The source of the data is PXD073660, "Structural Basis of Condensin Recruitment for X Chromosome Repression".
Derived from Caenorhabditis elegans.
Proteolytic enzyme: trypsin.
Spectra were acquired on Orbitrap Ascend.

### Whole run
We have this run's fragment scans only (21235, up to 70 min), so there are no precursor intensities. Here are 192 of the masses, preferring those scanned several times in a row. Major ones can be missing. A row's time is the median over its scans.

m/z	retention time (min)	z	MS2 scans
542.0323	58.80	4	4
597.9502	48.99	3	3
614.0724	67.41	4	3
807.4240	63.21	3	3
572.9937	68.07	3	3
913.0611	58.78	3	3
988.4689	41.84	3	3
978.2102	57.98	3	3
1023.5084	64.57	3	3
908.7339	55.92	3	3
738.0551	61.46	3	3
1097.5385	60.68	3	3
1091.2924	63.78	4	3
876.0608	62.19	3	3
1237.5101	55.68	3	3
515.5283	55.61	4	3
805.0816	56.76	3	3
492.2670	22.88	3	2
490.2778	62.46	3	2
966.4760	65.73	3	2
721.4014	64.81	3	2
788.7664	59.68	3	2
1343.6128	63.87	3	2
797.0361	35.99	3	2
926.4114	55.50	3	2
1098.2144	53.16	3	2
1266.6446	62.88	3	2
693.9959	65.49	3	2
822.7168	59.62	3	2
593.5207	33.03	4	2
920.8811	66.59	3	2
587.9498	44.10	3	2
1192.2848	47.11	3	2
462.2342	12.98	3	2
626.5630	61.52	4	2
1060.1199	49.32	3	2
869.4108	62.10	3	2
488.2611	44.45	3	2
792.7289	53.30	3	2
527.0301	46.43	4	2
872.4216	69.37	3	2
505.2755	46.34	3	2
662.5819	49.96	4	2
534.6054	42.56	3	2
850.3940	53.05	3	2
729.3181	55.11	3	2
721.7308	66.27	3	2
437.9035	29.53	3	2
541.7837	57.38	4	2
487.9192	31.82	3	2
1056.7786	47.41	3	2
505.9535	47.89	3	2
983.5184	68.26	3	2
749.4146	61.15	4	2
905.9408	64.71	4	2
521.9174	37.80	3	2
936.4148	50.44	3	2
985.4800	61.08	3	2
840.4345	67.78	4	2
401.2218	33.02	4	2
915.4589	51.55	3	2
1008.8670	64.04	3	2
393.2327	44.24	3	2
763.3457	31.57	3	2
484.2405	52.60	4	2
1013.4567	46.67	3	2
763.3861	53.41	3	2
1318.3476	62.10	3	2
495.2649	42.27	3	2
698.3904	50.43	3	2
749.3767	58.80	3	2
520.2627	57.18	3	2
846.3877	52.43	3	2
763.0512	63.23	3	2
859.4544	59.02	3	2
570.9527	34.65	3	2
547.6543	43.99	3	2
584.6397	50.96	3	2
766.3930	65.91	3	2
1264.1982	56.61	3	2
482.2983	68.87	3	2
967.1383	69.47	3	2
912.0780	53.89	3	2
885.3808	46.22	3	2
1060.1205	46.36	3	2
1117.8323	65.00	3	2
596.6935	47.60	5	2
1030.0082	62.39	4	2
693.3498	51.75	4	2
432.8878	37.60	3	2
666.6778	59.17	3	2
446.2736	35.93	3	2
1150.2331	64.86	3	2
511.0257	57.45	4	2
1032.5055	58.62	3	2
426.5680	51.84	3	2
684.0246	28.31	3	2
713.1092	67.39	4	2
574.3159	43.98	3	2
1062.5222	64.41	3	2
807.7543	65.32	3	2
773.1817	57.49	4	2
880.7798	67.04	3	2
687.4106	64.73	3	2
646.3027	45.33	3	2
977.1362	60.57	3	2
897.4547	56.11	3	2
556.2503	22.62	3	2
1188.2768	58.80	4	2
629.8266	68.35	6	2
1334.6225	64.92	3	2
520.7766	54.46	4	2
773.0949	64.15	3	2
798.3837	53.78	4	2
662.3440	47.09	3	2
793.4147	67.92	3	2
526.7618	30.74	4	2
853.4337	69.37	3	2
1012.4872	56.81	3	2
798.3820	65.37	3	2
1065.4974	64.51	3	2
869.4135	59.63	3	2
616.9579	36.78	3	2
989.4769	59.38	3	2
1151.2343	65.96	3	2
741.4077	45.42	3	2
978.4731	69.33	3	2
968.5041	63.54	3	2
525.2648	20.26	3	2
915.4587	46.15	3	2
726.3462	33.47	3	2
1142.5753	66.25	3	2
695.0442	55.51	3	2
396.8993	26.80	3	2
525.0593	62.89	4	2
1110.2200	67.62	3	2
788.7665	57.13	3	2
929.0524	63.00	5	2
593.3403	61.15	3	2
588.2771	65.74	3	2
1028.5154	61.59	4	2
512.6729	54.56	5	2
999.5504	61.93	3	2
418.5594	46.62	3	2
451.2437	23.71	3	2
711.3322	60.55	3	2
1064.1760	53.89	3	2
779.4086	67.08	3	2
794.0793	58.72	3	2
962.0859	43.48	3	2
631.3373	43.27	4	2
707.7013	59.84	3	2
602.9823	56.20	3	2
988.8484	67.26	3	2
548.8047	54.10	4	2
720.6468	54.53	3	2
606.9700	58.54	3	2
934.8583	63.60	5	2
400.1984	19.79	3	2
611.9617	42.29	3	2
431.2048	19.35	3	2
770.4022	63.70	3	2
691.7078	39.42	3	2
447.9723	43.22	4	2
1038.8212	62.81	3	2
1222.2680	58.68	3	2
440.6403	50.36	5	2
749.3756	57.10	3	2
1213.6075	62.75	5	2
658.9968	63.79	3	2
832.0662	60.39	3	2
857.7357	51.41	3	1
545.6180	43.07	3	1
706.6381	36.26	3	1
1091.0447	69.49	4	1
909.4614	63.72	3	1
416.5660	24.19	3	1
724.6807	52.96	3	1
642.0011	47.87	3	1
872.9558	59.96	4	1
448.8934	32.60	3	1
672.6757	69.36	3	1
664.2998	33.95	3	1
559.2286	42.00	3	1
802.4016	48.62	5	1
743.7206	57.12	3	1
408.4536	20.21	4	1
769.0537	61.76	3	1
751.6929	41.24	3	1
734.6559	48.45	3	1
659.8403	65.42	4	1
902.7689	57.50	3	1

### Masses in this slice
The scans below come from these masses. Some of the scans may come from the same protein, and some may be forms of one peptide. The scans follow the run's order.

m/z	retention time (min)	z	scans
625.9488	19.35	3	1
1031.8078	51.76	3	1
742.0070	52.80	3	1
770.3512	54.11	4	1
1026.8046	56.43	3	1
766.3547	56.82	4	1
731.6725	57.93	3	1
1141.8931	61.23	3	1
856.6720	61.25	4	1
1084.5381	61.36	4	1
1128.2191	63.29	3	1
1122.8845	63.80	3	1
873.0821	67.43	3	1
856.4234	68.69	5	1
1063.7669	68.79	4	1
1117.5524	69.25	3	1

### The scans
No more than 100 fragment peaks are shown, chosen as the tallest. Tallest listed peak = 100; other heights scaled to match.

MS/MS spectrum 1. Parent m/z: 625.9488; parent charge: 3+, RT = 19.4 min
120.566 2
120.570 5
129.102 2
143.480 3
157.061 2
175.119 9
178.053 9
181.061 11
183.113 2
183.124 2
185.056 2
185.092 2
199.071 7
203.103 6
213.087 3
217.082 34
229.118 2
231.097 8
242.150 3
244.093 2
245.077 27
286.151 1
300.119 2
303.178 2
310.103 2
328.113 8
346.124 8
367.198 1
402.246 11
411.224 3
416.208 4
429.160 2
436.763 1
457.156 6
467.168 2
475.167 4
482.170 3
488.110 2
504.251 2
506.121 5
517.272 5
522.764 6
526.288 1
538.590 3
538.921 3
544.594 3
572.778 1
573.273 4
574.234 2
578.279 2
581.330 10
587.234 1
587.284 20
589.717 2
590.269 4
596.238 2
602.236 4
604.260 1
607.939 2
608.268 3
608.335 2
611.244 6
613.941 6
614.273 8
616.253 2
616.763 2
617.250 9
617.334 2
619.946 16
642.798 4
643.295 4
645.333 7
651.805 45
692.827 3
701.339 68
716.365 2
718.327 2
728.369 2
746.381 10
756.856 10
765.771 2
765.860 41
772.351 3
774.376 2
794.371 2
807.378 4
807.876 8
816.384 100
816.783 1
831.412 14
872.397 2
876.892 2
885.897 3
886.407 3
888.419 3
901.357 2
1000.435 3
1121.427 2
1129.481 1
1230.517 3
Assigned peaks: y1 = 175.119; y2 = 303.178; y3 = 402.246; y4 = 517.272; y5 = 645.333; y6 = 774.376; y7 = 888.419; y8^2+ = 522.764; y9^2+ = 587.284; y10^2+ = 651.805; y11^2+ = 701.339; y12^2+ = 765.860; y13^2+ = 816.384; y13^3+ = 544.594; b2 = 245.077; b3 = 346.124; b4 = 475.167; b5 = 574.234; b10^2+ = 616.253; y2-NH3 = 286.151; y9-H2O^2+ = 578.279; y10-H2O^2+ = 642.798; y10-NH3^2+ = 643.295; y11-NH3^2+ = 692.827; y12-H2O^2+ = 756.856; y13-H2O^2+ = 807.378; y13-NH3^2+ = 807.876; y14-NH3^2+ = 872.397; b3-H2O = 328.113; b4-H2O = 457.156; a2 = 217.082; precursor-H2O^3+ = 619.946; int ET-CO = 203.103; int ET-H2O = 213.087; int EV = 229.118; int ET = 231.097; int NE = 244.093
Interpretation: DETEVEERNEQDVQR (0.99)

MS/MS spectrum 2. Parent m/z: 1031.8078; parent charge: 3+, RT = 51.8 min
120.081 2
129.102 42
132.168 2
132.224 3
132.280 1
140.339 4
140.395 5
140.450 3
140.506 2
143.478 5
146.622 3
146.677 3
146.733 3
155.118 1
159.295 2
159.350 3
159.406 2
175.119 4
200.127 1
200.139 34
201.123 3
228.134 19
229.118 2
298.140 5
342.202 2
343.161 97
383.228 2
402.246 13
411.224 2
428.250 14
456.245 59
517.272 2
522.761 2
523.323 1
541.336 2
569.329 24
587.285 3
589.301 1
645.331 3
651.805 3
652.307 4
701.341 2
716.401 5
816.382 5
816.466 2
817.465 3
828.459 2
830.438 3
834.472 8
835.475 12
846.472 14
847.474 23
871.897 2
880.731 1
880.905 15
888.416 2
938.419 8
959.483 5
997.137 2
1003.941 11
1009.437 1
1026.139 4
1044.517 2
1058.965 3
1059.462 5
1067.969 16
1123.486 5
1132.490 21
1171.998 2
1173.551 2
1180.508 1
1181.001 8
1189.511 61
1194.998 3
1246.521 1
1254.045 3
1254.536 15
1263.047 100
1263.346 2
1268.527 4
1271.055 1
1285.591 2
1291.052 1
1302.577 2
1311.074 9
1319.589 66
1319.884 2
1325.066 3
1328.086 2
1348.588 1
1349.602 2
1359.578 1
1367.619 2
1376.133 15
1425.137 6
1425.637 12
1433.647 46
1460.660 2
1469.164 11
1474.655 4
Against scan 1, this peptide measures about 1217.58 Da heavier. Recurring here: scan 1's y4, y5, y7, y8^2+, y9^2+, y10^2+, y11^2+ and y13^2+.
Assigned peaks: y1 = 175.119; y3 = 402.246; y4 = 517.272; y5 = 645.331; y7 = 888.416; y8 = 1044.517; y8^2+ = 522.761; y9 = 1173.551; y9^2+ = 587.285; y10^2+ = 651.805; y11^2+ = 701.341; y13^2+ = 816.382; y14^2+ = 880.905; y15^2+ = 938.419; y16^2+ = 1003.941; y17^2+ = 1067.969; y18^2+ = 1132.490; y19^2+ = 1189.511; y20^2+ = 1263.047; y21^2+ = 1319.589; y22^2+ = 1376.133; y23^2+ = 1433.647; y24^2+ = 1469.164; b2 = 228.134; b3 = 343.161; b4 = 456.245; b5 = 569.329; b6 = 716.401; b7 = 830.438; b8 = 959.483; y14-H2O^2+ = 871.897; y17-H2O^2+ = 1058.965; y17-NH3^2+ = 1059.462; y18-H2O^2+ = 1123.486; y19-H2O^2+ = 1180.508; y19-NH3^2+ = 1181.001; y20-H2O^2+ = 1254.045; y20-NH3^2+ = 1254.536; y21-NH3^2+ = 1311.074; y22-NH3^2+ = 1367.619; y23-NH3^2+ = 1425.137; y24-NH3^2+ = 1460.660; a1 = 129.102; a2 = 200.139; a4 = 428.250; a5 = 541.336; precursor-NH3^3+ = 1026.139; int DI-CO = 201.123; int DI = 229.118; int DIL = 342.202; imm(F) = 120.081; y10^2+ iso1 = 652.307; y23-NH3^2+ iso1 = 1425.637
Interpretation: (+57.02)-VADILFNEQMDETEVEERNEQDVQR (0.90)

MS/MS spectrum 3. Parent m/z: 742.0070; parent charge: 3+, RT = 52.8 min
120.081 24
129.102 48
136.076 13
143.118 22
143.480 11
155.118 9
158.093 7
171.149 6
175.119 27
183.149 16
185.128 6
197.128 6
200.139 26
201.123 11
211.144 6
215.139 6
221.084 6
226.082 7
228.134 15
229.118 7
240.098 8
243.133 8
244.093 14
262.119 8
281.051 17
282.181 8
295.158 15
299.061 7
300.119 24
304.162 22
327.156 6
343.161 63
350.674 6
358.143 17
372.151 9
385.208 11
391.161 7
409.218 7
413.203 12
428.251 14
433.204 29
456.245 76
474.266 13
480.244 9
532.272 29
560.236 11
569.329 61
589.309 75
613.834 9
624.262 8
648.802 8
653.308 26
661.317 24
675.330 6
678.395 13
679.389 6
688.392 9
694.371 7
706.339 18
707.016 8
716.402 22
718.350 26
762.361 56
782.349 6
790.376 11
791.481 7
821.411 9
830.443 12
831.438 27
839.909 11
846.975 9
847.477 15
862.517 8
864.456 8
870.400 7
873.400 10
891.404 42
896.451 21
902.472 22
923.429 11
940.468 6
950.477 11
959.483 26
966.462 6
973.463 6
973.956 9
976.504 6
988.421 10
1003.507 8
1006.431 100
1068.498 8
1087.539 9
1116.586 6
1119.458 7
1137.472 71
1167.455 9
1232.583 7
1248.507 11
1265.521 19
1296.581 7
Compared with scan 2, this peptide measures about 869.40 Da lighter. The peaks in common include scan 2's b2, b3, b4, b5, b6, b7, b8 and y1.
Assigned peaks: y1 = 175.119; y2 = 304.162; y3 = 433.204; y4 = 532.272; y5 = 661.317; y6 = 762.361; y7 = 891.404; y8 = 1006.431; y9 = 1137.472; y10 = 1265.521; b2 = 228.134; b3 = 343.161; b4 = 456.245; b5 = 569.329; b6 = 716.402; b7 = 830.443; b8 = 959.483; b9 = 1087.539; y1-NH3 = 158.093; y7-H2O = 873.400; y8-H2O = 988.421; y9-H2O = 1119.458; y9-H2O^2+ = 560.236; y10-NH3 = 1248.507; y10-H2O^2+ = 624.262; a1 = 129.102; a2 = 200.139; a4 = 428.251; int DI-CO = 201.123; int NE-H2O = 226.082; int DI = 229.118; int NE = 244.093; int FN = 262.119; int NEQ = 372.151; int FNE = 391.161; imm(F) = 120.081
Interpretation: (+57.02)-VADILFNEQMDETEVEER (0.70) or none of these (0.30)

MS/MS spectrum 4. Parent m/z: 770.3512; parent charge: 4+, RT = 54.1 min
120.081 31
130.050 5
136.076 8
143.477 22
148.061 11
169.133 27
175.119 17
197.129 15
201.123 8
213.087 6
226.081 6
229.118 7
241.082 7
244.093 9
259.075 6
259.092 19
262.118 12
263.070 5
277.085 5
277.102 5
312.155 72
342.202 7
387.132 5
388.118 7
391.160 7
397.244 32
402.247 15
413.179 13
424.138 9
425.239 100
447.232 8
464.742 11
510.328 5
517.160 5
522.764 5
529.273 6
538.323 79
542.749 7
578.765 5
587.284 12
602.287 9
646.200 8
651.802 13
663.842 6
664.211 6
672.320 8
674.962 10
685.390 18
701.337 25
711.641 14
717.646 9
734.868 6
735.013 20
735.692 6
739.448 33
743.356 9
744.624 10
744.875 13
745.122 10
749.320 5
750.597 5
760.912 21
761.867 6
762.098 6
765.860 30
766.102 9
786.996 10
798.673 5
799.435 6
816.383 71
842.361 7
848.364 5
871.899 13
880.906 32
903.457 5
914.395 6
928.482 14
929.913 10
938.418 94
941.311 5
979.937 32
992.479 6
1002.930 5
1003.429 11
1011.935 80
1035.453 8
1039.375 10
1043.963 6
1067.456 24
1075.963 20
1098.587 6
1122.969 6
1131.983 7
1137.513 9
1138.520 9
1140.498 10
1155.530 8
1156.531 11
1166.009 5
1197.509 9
Against scan 2, the neutral mass is about 15.03 Da lighter. Shared peaks include scan 2's y3, y8^2+, y9^2+, y10^2+, y11^2+, y13^2+, y14^2+ and y15^2+.
Assigned peaks: y1 = 175.119; y3 = 402.247; y8^2+ = 522.764; y9^2+ = 587.284; y10^2+ = 651.802; y11^2+ = 701.337; y12^2+ = 765.860; y13^2+ = 816.383; y14^2+ = 880.906; y15^2+ = 938.418; y16^2+ = 1011.935; y16^3+ = 674.962; y17^2+ = 1075.963; y17^3+ = 717.646; y19^2+ = 1197.509; y19^3+ = 798.673; b2 = 197.129; b3 = 312.155; b4 = 425.239; b5 = 538.323; b6 = 685.390; b7 = 799.435; b8 = 928.482; y9-NH3 = 1156.531; y9-NH3^2+ = 578.765; y14-H2O^2+ = 871.899; y15-NH3^2+ = 929.913; y16-CH4SO^2+ = 979.937; y16-H2O^2+ = 1002.930; y16-NH3^2+ = 1003.429; y17-CH4SO^2+ = 1043.963; y17-NH3^2+ = 1067.456; y18-NH3^2+ = 1131.983; a2 = 169.133; a4 = 397.244; a5 = 510.328; precursor-NH3^4+ = 766.102; int DI-CO = 201.123; int NE-H2O = 226.081; int DI = 229.118; int EE-H2O = 241.082; int NE = 244.093; int EE = 259.092; int FN = 262.118; int M(+15.99)D = 263.070; int DIL = 342.202; int FNE = 391.160; imm(F) = 120.081
Interpretation: (+26.02)-VADILFNEQM(+15.99)DETEVEERNEQDVQR (0.90)

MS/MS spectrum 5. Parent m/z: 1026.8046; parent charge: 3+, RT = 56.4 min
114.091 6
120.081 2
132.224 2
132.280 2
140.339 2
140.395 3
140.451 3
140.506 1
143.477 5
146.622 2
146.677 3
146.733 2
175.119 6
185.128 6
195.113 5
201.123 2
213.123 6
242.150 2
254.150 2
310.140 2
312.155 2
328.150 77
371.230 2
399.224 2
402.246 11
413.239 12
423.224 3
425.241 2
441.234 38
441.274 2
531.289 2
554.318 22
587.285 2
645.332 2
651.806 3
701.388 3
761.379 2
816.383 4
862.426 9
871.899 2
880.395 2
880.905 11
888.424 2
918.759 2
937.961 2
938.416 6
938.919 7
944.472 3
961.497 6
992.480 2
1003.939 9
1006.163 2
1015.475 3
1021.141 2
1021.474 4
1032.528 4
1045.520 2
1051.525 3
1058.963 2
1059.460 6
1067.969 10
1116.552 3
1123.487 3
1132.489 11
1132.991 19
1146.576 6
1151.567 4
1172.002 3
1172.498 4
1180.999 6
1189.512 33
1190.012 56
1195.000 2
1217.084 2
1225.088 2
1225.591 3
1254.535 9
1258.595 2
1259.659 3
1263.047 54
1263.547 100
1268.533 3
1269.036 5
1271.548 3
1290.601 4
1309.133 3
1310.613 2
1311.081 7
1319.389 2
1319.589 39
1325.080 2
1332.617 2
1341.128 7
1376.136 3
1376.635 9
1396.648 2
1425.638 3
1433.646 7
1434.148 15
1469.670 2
Compared with scan 2, the neutral mass is about 15.01 Da lighter. Recurring here: that scan's y16^2+, y17^2+, y18^2+, y19^2+, y20^2+, y21^2+, y22^2+ and y23^2+. Moved by the same mass: scan 2's b2 to 213.123, b3 to 328.150, b4 to 441.234, b5 to 554.318, b6 to 701.388.
Assigned peaks: y1 = 175.119; y3 = 402.246; y5 = 645.332; y7 = 888.424; y9^2+ = 587.285; y10^2+ = 651.806; y13^2+ = 816.383; y14^2+ = 880.905; y15^2+ = 938.416; y16^2+ = 1003.939; y17^2+ = 1067.969; y18^2+ = 1132.489; y19^2+ = 1189.512; y20^2+ = 1263.047; y21^2+ = 1319.589; y22^2+ = 1376.136; y23^2+ = 1433.646; b2 = 213.123; b3 = 328.150; b4 = 441.234; b5 = 554.318; b6 = 701.388; b8 = 944.472; y14-H2O^2+ = 871.899; y17-H2O^2+ = 1058.963; y17-NH3^2+ = 1059.460; y18-H2O^2+ = 1123.487; y19-NH3^2+ = 1180.999; y20-NH3^2+ = 1254.535; y21-NH3^2+ = 1311.081; b2-H2O = 195.113; b3-H2O = 310.140; b4-H2O = 423.224; a1 = 114.091; a2 = 185.128; a4 = 413.239; imm(F) = 120.081; y15^2+ iso1 = 938.919; y18^2+ iso1 = 1132.991; y19^2+ iso1 = 1190.012; y20^2+ iso1 = 1263.547; y22^2+ iso1 = 1376.635; y23^2+ iso1 = 1434.148
Interpretation: (+42.01)-VADILFNEQMDETEVEERNEQDVQR (0.90)

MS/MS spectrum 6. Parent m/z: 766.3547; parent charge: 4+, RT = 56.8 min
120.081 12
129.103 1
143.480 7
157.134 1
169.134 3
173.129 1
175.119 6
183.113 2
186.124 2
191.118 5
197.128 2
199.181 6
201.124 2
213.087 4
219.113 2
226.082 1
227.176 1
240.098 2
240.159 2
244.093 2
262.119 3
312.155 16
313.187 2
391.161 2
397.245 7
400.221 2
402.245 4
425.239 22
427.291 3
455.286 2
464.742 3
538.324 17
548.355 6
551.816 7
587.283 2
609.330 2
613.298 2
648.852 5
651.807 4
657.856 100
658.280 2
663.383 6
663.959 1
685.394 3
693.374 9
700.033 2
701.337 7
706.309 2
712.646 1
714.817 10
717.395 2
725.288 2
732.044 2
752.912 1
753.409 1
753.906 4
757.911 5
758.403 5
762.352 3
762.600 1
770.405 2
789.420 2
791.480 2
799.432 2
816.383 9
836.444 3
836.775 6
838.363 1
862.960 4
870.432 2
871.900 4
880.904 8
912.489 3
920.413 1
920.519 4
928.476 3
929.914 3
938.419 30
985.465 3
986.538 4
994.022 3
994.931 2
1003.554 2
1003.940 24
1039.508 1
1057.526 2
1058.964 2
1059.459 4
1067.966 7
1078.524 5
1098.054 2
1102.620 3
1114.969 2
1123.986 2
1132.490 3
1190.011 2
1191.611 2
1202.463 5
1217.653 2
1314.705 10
Against scan 4, this peptide measures about 15.99 Da lighter. The peaks in common include that scan's y1, y3, y9^2+, y10^2+, y11^2+, y13^2+, y14^2+ and y15^2+. Shifted by that mass, divided by the ion's charge: that scan's y16^2+ to 1003.940, y17^2+ to 1067.966.
Assigned peaks: y1 = 175.119; y3 = 402.245; y9^2+ = 587.283; y10^2+ = 651.807; y11^2+ = 701.337; y13^2+ = 816.383; y14^2+ = 880.904; y15^2+ = 938.419; y16^2+ = 1003.940; y17^2+ = 1067.966; y18^2+ = 1132.490; b2 = 197.128; b3 = 312.155; b4 = 425.239; b5 = 538.324; b6 = 685.394; b7 = 799.432; b8 = 928.476; y14-H2O^2+ = 871.900; y16-H2O^2+ = 994.931; y17-H2O^2+ = 1058.964; y17-NH3^2+ = 1059.459; y18-NH3^2+ = 1123.986; b9-NH3 = 1039.508; a2 = 169.134; a4 = 397.245; int FNE = 391.161; imm(F) = 120.081
Interpretation: (+26.02)-VADILFNEQMDETEVEERNEQDVQR (0.90)

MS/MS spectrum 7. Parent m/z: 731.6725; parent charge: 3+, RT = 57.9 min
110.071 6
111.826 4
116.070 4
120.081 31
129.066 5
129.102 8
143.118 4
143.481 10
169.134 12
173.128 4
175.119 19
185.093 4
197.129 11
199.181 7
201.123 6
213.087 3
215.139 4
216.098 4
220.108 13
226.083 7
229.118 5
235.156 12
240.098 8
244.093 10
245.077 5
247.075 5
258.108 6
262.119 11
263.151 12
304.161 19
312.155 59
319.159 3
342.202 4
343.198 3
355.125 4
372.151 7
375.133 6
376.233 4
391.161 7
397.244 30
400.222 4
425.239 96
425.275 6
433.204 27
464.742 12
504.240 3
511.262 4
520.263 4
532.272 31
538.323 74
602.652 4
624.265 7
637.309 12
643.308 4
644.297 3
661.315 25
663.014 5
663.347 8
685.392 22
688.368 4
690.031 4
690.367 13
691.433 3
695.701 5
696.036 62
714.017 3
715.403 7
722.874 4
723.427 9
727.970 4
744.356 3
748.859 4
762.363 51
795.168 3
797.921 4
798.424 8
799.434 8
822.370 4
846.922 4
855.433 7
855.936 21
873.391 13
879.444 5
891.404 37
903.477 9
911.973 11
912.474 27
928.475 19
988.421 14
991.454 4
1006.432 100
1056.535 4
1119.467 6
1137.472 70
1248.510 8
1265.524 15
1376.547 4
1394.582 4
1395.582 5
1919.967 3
Relative to scan 6, this peptide measures about 869.39 Da lighter. The peaks in common include scan 6's b2, b3, b4, b5, b6, b7, b8 and y1.
Assigned peaks: y1 = 175.119; y2 = 304.161; y3 = 433.204; y4 = 532.272; y5 = 661.315; y6 = 762.363; y7 = 891.404; y8 = 1006.432; y9 = 1137.472; y10 = 1265.524; y11 = 1394.582; b2 = 197.129; b3 = 312.155; b4 = 425.239; b5 = 538.323; b6 = 685.392; b7 = 799.434; b8 = 928.475; b9 = 1056.535; y5-H2O = 643.308; y6-H2O = 744.356; y7-H2O = 873.391; y8-H2O = 988.421; y9-H2O = 1119.467; y10-NH3 = 1248.510; y10-H2O^2+ = 624.265; a2 = 169.134; a4 = 397.244; int DI-CO = 201.123; int NE-CO = 216.098; int NE-H2O = 226.083; int DI = 229.118; int EQ-H2O = 240.098; int NE = 244.093; int DE = 245.077; int MD = 247.075; int EQ = 258.108; int FN = 262.119; int DIL = 342.202; int NEQ = 372.151; int QMD = 375.133; int FNE = 391.161; imm(F) = 120.081; y11 iso1 = 1395.582
Interpretation: (+26.02)-VADILFNEQMDETEVEER (0.90)

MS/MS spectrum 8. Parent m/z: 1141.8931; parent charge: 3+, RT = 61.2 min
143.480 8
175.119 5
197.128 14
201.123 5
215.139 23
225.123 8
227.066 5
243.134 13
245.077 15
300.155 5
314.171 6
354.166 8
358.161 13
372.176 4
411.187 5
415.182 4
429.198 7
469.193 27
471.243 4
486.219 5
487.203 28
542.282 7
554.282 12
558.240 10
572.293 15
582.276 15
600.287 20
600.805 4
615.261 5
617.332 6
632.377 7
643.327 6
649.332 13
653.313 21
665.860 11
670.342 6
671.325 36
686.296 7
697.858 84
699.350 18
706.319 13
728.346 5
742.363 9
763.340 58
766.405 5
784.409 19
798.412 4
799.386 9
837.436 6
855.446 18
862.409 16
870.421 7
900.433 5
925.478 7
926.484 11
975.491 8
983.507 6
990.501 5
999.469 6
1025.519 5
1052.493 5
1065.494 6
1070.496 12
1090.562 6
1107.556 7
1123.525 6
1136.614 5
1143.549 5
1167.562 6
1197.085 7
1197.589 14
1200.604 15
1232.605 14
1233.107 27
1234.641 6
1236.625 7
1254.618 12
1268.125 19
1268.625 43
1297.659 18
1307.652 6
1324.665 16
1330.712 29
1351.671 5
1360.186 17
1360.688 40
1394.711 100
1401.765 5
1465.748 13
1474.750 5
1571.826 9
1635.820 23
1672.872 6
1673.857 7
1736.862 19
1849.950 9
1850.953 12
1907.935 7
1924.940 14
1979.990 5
Assigned peaks: -
Interpretation: unidentified

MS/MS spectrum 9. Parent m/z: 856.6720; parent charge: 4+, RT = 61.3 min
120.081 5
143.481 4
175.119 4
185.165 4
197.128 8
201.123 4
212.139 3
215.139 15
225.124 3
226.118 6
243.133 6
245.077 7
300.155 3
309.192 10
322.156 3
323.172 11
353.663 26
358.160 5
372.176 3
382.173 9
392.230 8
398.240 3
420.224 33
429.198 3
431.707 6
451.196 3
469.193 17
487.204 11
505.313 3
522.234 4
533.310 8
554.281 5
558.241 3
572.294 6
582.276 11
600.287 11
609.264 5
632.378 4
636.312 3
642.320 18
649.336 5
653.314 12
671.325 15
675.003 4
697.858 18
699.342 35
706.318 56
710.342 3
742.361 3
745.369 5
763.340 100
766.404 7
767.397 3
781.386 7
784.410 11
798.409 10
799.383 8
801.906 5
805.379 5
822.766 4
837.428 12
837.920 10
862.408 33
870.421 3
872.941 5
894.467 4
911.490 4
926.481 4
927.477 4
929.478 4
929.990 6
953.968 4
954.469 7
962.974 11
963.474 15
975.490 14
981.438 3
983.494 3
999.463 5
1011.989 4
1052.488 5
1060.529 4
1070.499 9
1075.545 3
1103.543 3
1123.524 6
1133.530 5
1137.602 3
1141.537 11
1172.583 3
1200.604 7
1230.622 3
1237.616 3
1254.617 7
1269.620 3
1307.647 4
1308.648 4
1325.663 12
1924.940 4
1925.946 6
Assigned peaks: -
Interpretation: no reliable match

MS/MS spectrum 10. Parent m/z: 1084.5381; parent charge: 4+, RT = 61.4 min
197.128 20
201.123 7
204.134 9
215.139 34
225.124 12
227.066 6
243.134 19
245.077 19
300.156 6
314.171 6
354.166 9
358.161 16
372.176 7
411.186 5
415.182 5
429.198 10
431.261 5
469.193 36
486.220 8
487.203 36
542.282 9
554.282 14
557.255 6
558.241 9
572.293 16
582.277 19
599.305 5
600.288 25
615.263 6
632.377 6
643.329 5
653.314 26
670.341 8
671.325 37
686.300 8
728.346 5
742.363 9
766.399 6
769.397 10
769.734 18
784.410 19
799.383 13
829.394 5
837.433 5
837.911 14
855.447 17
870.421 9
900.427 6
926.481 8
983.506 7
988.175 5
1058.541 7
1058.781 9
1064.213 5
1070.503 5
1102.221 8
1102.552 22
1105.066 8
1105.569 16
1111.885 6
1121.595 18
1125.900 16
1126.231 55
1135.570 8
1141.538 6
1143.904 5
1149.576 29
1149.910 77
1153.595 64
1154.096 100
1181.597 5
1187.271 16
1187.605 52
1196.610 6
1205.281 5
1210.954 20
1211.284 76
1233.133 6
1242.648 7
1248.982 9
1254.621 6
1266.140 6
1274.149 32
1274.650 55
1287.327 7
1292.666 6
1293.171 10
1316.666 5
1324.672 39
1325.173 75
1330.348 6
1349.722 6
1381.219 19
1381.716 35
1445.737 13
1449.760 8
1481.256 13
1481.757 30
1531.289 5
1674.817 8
Assigned peaks: -
Interpretation: unassigned

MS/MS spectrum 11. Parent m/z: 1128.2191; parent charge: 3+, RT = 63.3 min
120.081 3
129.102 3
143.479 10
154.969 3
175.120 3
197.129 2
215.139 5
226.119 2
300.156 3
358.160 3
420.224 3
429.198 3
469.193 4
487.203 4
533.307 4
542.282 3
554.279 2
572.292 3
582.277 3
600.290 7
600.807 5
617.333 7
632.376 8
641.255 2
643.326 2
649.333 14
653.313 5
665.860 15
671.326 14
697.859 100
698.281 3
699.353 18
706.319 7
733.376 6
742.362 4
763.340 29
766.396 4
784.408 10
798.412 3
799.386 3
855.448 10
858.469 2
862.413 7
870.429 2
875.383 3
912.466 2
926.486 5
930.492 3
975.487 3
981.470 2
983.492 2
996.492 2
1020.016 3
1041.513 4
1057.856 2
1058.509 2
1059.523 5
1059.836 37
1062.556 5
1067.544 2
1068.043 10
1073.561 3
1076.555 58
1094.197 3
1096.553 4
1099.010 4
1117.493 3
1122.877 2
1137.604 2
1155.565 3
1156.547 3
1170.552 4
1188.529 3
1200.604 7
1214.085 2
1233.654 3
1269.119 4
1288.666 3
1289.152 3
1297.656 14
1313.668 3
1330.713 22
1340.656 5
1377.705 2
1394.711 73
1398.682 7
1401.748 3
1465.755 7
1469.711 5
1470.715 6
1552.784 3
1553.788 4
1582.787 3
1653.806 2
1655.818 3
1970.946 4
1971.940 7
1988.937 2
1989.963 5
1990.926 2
Assigned peaks: y1 = 175.120; y6 = 706.319; y7 = 763.340; y8 = 862.413; y9 = 975.487; y11 = 1200.604; y11^2+ = 600.807; y12 = 1297.656; y12^2+ = 649.333; y13 = 1394.711; y13^2+ = 697.859; y14 = 1465.755; y14^2+ = 733.376; y15 = 1552.784; b4 = 487.203; b5 = 600.290; b6 = 671.326; b7 = 784.408; b8 = 855.448; b9 = 926.486; b10 = 1041.513; b11 = 1170.552; b13 = 1340.656; b14 = 1469.711; b15 = 1582.787; b19 = 1988.937; y8-CH4SO = 798.412; y12-CH4SO = 1233.654; y12-CH4SO^2+ = 617.333; y13-CH4SO = 1330.713; y13-CH4SO^2+ = 665.860; y14-CH4SO = 1401.748; b4-H2O = 469.193; b5-H2O = 582.277; b6-H2O = 653.313; b7-H2O = 766.396; b19-H2O = 1970.946; a2 = 215.139; a5 = 572.292; a6 = 643.326; int PQ = 226.119; int DIA = 300.156; int LED = 358.160; int PPPQ = 420.224; int EDIA = 429.198; int PPPQL = 533.307; int PPPQLV = 632.376; b14 iso1 = 1470.715; y15 iso1 = 1553.788; b19-H2O iso1 = 1971.940
Interpretation: ELEDIALAADEVAELM(+15.99)TSAPPPQLVGPSAEM(+15.99)R (0.98)

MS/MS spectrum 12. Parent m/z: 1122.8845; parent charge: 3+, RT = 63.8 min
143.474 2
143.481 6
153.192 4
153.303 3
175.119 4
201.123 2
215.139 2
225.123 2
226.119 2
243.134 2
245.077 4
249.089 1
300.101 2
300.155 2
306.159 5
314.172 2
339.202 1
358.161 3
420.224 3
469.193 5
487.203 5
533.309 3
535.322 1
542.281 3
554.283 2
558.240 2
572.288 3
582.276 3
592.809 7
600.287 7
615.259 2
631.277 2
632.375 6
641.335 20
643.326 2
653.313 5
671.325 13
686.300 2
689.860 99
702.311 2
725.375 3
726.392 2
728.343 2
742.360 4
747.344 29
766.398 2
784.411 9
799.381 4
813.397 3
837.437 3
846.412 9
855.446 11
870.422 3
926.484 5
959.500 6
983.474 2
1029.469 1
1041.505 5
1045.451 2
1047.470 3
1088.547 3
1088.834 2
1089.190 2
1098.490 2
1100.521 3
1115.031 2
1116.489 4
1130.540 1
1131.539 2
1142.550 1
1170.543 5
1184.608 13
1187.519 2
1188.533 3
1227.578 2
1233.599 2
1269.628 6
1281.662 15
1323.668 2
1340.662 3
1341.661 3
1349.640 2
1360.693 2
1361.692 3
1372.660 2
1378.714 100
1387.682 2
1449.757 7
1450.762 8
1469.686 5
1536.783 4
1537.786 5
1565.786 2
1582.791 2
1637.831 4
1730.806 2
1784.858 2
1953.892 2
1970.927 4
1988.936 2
Compared with scan 11, this peptide measures about 16.00 Da lighter. Shared peaks include that scan's b8, b9, b10, b11, b13, b15, b19 and y1. Moved by the same mass, divided by the ion's charge: that scan's y7 to 747.344, y8 to 846.412, y9 to 959.500, y11 to 1184.608, y11^2+ to 592.809.
Assigned peaks: y1 = 175.119; y2 = 306.159; y7 = 747.344; y8 = 846.412; y9 = 959.500; y11 = 1184.608; y11^2+ = 592.809; y12 = 1281.662; y12^2+ = 641.335; y13 = 1378.714; y13^2+ = 689.860; y14 = 1449.757; y14^2+ = 725.375; y15 = 1536.783; y16 = 1637.831; y17 = 1784.858; b2 = 243.134; b4 = 487.203; b5 = 600.287; b6 = 671.325; b7 = 784.411; b8 = 855.446; b9 = 926.484; b10 = 1041.505; b11 = 1170.543; b12 = 1269.628; b13 = 1340.662; b15 = 1582.791; b19 = 1988.936; y13-H2O = 1360.693; y13-NH3 = 1361.692; b2-H2O = 225.123; b4-H2O = 469.193; b5-H2O = 582.276; b6-H2O = 653.313; b7-H2O = 766.398; b8-H2O = 837.437; b19-H2O = 1970.927; a2 = 215.139; a5 = 572.288; a6 = 643.326; a11 = 1142.550; int PQ = 226.119; int ED = 245.077; int M(+15.99)T = 249.089; int DIA = 300.155; int AEL = 314.172; int PQL = 339.202; int LED = 358.161; int PPPQ = 420.224; int PPPQL = 533.309; int PPQLV = 535.322; int PPPQLV = 632.375; b13 iso1 = 1341.661; y14 iso1 = 1450.762; y15 iso1 = 1537.786
Interpretation: ELEDIALAADEVAELM(+15.99)TSAPPPQLVGPSAEMR (0.99)

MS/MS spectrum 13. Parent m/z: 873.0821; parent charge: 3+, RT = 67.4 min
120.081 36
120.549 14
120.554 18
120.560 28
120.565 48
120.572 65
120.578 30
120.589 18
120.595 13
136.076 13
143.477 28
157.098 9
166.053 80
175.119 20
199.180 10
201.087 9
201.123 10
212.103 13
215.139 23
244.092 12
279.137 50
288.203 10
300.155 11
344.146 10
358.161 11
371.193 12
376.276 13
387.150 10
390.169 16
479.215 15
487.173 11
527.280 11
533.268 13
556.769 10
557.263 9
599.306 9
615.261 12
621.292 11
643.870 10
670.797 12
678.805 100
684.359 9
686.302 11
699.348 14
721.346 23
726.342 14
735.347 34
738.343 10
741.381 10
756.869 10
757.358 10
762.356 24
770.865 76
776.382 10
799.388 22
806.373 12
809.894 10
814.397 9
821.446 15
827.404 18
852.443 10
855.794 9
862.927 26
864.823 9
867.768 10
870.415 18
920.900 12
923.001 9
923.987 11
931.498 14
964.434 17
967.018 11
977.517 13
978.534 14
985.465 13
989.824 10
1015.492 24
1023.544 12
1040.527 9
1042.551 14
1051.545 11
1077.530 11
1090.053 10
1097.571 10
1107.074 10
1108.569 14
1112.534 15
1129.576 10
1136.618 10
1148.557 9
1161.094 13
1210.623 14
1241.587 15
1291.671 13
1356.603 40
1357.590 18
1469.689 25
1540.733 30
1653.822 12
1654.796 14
Assigned peaks: y1 = 166.053; y2 = 279.137; y4 = 479.215; y9 = 964.434; y10 = 1077.530; y11 = 1148.557; b2 = 244.092; b4 = 487.173; b7 = 870.415; b9 = 1112.534; b9^2+ = 556.769; b10 = 1241.587; b10^2+ = 621.292; b11 = 1356.603; b11^2+ = 678.805; b12 = 1469.689; b12^2+ = 735.347; b13 = 1540.733; b13^2+ = 770.865; b14 = 1653.822; b14^2+ = 827.404; b15^2+ = 862.927; y2-CH4SO = 215.139; y3-H2O = 390.169; b12-H2O^2+ = 726.342; b13-NH3^2+ = 762.356; int DIA = 300.155; int DEV = 344.146; int LED = 358.161; int LAAD = 371.193; int AADE = 387.150
Interpretation: NEQDVQRELEDIALAADEVAELM(+15.99) (0.99)

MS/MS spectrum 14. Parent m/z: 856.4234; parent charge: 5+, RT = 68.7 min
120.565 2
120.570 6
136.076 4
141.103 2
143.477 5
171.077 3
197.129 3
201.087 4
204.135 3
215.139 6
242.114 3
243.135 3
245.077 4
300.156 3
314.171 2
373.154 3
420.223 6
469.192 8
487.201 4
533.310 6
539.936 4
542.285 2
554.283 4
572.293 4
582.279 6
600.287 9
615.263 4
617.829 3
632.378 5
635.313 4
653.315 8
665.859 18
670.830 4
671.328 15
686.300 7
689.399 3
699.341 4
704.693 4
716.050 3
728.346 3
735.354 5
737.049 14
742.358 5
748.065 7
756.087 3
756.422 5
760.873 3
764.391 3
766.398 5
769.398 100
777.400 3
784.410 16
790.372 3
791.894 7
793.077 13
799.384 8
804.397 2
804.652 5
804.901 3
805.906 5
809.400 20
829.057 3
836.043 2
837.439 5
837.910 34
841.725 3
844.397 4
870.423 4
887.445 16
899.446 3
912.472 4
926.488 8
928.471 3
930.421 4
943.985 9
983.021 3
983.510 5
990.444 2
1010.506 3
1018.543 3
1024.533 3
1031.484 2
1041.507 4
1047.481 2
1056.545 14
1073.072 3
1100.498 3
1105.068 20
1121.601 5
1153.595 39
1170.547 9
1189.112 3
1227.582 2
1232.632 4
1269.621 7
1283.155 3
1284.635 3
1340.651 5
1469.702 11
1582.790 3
Relative to scan 11, the neutral mass is about 895.45 Da heavier. Shared peaks include scan 11's b6, b7, b9, b10, b11, b13, b14 and b15.
Assigned peaks: y2 = 204.135; y13^2+ = 760.873; y14^2+ = 809.400; y14^3+ = 539.936; y15^2+ = 837.910; y16^2+ = 887.445; y17^2+ = 943.985; y19^2+ = 1056.545; y19^3+ = 704.693; y20^2+ = 1105.068; y20^3+ = 737.049; y21^2+ = 1153.595; y21^3+ = 769.398; y22^2+ = 1189.112; y22^3+ = 793.077; y23^2+ = 1232.632; y24^2+ = 1283.155; y25^3+ = 899.446; b2 = 243.135; b4 = 487.201; b5 = 600.287; b6 = 671.328; b7 = 784.410; b9 = 926.488; b10 = 1041.507; b11 = 1170.547; b12 = 1269.621; b13 = 1340.651; b14 = 1469.702; b15 = 1582.790; y8-H2O = 912.472; y14-CH4SO^2+ = 777.400; y15-CH4SO^2+ = 805.906; y20-CH4SO^2+ = 1073.072; y21-CH4SO^2+ = 1121.601; b4-H2O = 469.192; b5-H2O = 582.279; b6-H2O = 653.315; b7-H2O = 766.398; b8-H2O = 837.439; a2 = 215.139; a5 = 572.293; int AE = 201.087; int GPS = 242.114; int ED = 245.077; int DIA = 300.156; int AEL = 314.171; int PPPQ = 420.223; int PPPQL = 533.310; int PPPQLV = 632.378
Interpretation: ELEDIALAADEVAELMTSAPPPQLVGPSAEM(+15.99)REEIQNIGK (0.90)

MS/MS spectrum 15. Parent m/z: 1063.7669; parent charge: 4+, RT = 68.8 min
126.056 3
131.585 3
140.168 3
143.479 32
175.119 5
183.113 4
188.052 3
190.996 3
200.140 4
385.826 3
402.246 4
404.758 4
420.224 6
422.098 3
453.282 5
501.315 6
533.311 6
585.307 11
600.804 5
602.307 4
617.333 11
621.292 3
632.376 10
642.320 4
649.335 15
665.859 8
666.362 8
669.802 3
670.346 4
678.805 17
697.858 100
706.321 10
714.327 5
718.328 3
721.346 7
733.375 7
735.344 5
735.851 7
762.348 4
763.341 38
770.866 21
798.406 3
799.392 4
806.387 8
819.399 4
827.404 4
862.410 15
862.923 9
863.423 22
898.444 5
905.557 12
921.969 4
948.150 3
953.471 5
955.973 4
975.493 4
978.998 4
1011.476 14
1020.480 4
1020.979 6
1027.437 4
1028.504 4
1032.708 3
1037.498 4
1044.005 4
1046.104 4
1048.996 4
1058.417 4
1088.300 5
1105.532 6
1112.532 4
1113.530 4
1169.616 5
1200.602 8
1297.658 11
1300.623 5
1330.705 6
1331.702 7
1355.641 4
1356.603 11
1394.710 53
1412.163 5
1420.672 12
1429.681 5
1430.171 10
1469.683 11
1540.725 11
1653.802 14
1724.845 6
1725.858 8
Against scan 11, the neutral mass is about 869.40 Da heavier. Recurring here: that scan's y9, y11, y11^2+, y12, y12^2+, y13, y13^2+ and y14^2+. Moved by the same mass: that scan's b4 to 1356.603 (b11 here), b5 to 1469.683 (b12 here), b6 to 1540.725 (b13 here), b7 to 1653.802 (b14 here), b8 to 1724.845 (b15 here).
Assigned peaks: y1 = 175.119; y6 = 706.321; y7 = 763.341; y8 = 862.410; y9 = 975.493; y11 = 1200.602; y11^2+ = 600.804; y12 = 1297.658; y12^2+ = 649.335; y13 = 1394.710; y13^2+ = 697.858; y14^2+ = 733.375; b9 = 1112.532; b10^2+ = 621.292; b11 = 1356.603; b11^2+ = 678.805; b12 = 1469.683; b12^2+ = 735.344; b13 = 1540.725; b13^2+ = 770.866; b14 = 1653.802; b14^2+ = 827.404; b15 = 1724.845; b15^2+ = 862.923; b16^2+ = 898.444; b18^2+ = 1020.480; b20^2+ = 1105.532; b26^2+ = 1429.681; y6-CH4SO = 642.320; y8-CH4SO = 798.406; y12-CH4SO^2+ = 617.333; y13-CH4SO = 1330.705; y13-CH4SO^2+ = 665.859; y20-NH3^2+ = 1048.996; b11-H2O^2+ = 669.802; b13-NH3^2+ = 762.348; b18-H2O^2+ = 1011.476; b26-H2O^2+ = 1420.672; int PPPQ = 420.224; int PPPQL = 533.311; int PPPQLV = 632.376; y13-CH4SO^2+ iso1 = 666.362; b12^2+ iso1 = 735.851; b18^2+ iso1 = 1020.979; b9 iso1 = 1113.530; y13-CH4SO iso1 = 1331.702; b26^2+ iso1 = 1430.171; b15 iso1 = 1725.858
Interpretation: NEQDVQRELEDIALAADEVAELM(+15.99)TSAPPPQLVGPSAEM(+15.99)R (0.98)

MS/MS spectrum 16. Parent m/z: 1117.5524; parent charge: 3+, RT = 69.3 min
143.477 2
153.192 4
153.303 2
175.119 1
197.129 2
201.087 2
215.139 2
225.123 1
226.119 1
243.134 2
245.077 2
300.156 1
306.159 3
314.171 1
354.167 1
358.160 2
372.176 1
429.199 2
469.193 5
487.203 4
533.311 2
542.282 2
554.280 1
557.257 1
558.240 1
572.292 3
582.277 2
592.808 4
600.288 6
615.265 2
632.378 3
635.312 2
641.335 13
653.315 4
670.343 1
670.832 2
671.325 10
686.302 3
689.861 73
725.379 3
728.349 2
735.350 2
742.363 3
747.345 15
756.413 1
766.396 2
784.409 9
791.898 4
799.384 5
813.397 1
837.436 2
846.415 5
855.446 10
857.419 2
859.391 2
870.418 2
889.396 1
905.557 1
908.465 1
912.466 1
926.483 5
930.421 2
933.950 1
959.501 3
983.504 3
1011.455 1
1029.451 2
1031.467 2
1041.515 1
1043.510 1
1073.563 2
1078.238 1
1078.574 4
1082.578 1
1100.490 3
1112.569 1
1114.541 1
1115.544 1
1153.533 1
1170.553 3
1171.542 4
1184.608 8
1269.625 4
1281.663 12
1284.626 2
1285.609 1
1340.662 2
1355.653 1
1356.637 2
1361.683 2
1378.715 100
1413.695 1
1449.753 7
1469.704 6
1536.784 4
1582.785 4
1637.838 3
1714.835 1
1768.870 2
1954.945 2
Against scan 12, the neutral mass is about 16.00 Da lighter. The peaks in common include scan 12's y12, y12^2+, y13, y13^2+, y14, y14^2+, y15 and y16. Shifted by that mass: scan 12's y17 to 1768.870.
Assigned peaks: y1 = 175.119; y2 = 306.159; y7 = 747.345; y8 = 846.415; y9 = 959.501; y11 = 1184.608; y11^2+ = 592.808; y12 = 1281.663; y12^2+ = 641.335; y13 = 1378.715; y13^2+ = 689.861; y14 = 1449.753; y14^2+ = 725.379; y15 = 1536.784; y16 = 1637.838; y17 = 1768.870; b2 = 243.134; b3 = 372.176; b4 = 487.203; b5 = 600.288; b6 = 671.325; b7 = 784.409; b8 = 855.446; b9 = 926.483; b10 = 1041.515; b11 = 1170.553; b12 = 1269.625; b13 = 1340.662; b14 = 1469.704; b15 = 1582.785; y13-NH3 = 1361.683; b2-H2O = 225.123; b3-H2O = 354.167; b4-H2O = 469.193; b5-H2O = 582.277; b6-H2O = 653.315; b7-H2O = 766.396; b8-H2O = 837.436; b9-H2O = 908.465; b19-H2O = 1954.945; a2 = 215.139; a5 = 572.292; a7 = 756.413; int AE = 201.087; int PQ = 226.119; int ED = 245.077; int DIA = 300.156; int AEL = 314.171; int LED = 358.160; int EDIA = 429.199; int PPPQL = 533.311; int PPPQLV = 632.378
Interpretation: ELEDIALAADEVAELMTSAPPPQLVGPSAEMR (0.99)

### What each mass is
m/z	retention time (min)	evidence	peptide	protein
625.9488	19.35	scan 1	DETEVEERNEQDVQR	dpy-26
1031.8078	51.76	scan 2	(+57.02)-VADILFNEQMDETEVEERNEQDVQR	dpy-26
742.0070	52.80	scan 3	(+57.02)-VADILFNEQMDETEVEER (uncertain)	dpy-26, if the peptide is right
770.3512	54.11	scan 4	(+26.02)-VADILFNEQM(+15.99)DETEVEERNEQDVQR	dpy-26
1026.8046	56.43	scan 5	(+42.01)-VADILFNEQMDETEVEERNEQDVQR	dpy-26
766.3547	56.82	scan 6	(+26.02)-VADILFNEQMDETEVEERNEQDVQR	dpy-26
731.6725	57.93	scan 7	(+26.02)-VADILFNEQMDETEVEER	dpy-26
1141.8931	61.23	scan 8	unlabelled	-
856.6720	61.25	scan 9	unlabelled	-
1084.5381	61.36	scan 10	unlabelled	-
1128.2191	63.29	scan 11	ELEDIALAADEVAELM(+15.99)TSAPPPQLVGPSAEM(+15.99)R	dpy-26
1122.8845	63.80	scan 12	ELEDIALAADEVAELM(+15.99)TSAPPPQLVGPSAEMR	dpy-26
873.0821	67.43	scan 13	NEQDVQRELEDIALAADEVAELM(+15.99)	dpy-26
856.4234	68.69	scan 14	ELEDIALAADEVAELMTSAPPPQLVGPSAEM(+15.99)REEIQNIGK	dpy-26
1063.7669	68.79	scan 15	NEQDVQRELEDIALAADEVAELM(+15.99)TSAPPPQLVGPSAEM(+15.99)R	dpy-26
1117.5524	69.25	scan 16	ELEDIALAADEVAELMTSAPPPQLVGPSAEMR	dpy-26

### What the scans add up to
- Scans 1, 2, 4, 5, 6, 7, 11, 12, 13, 14, 15 and 16: 7 peptides of Condensin complex subunit dpy-26 (dpy-26, G5EGE9). These scans cover residues 685-749 of its 1263 residues. Scan 3 may belong here too.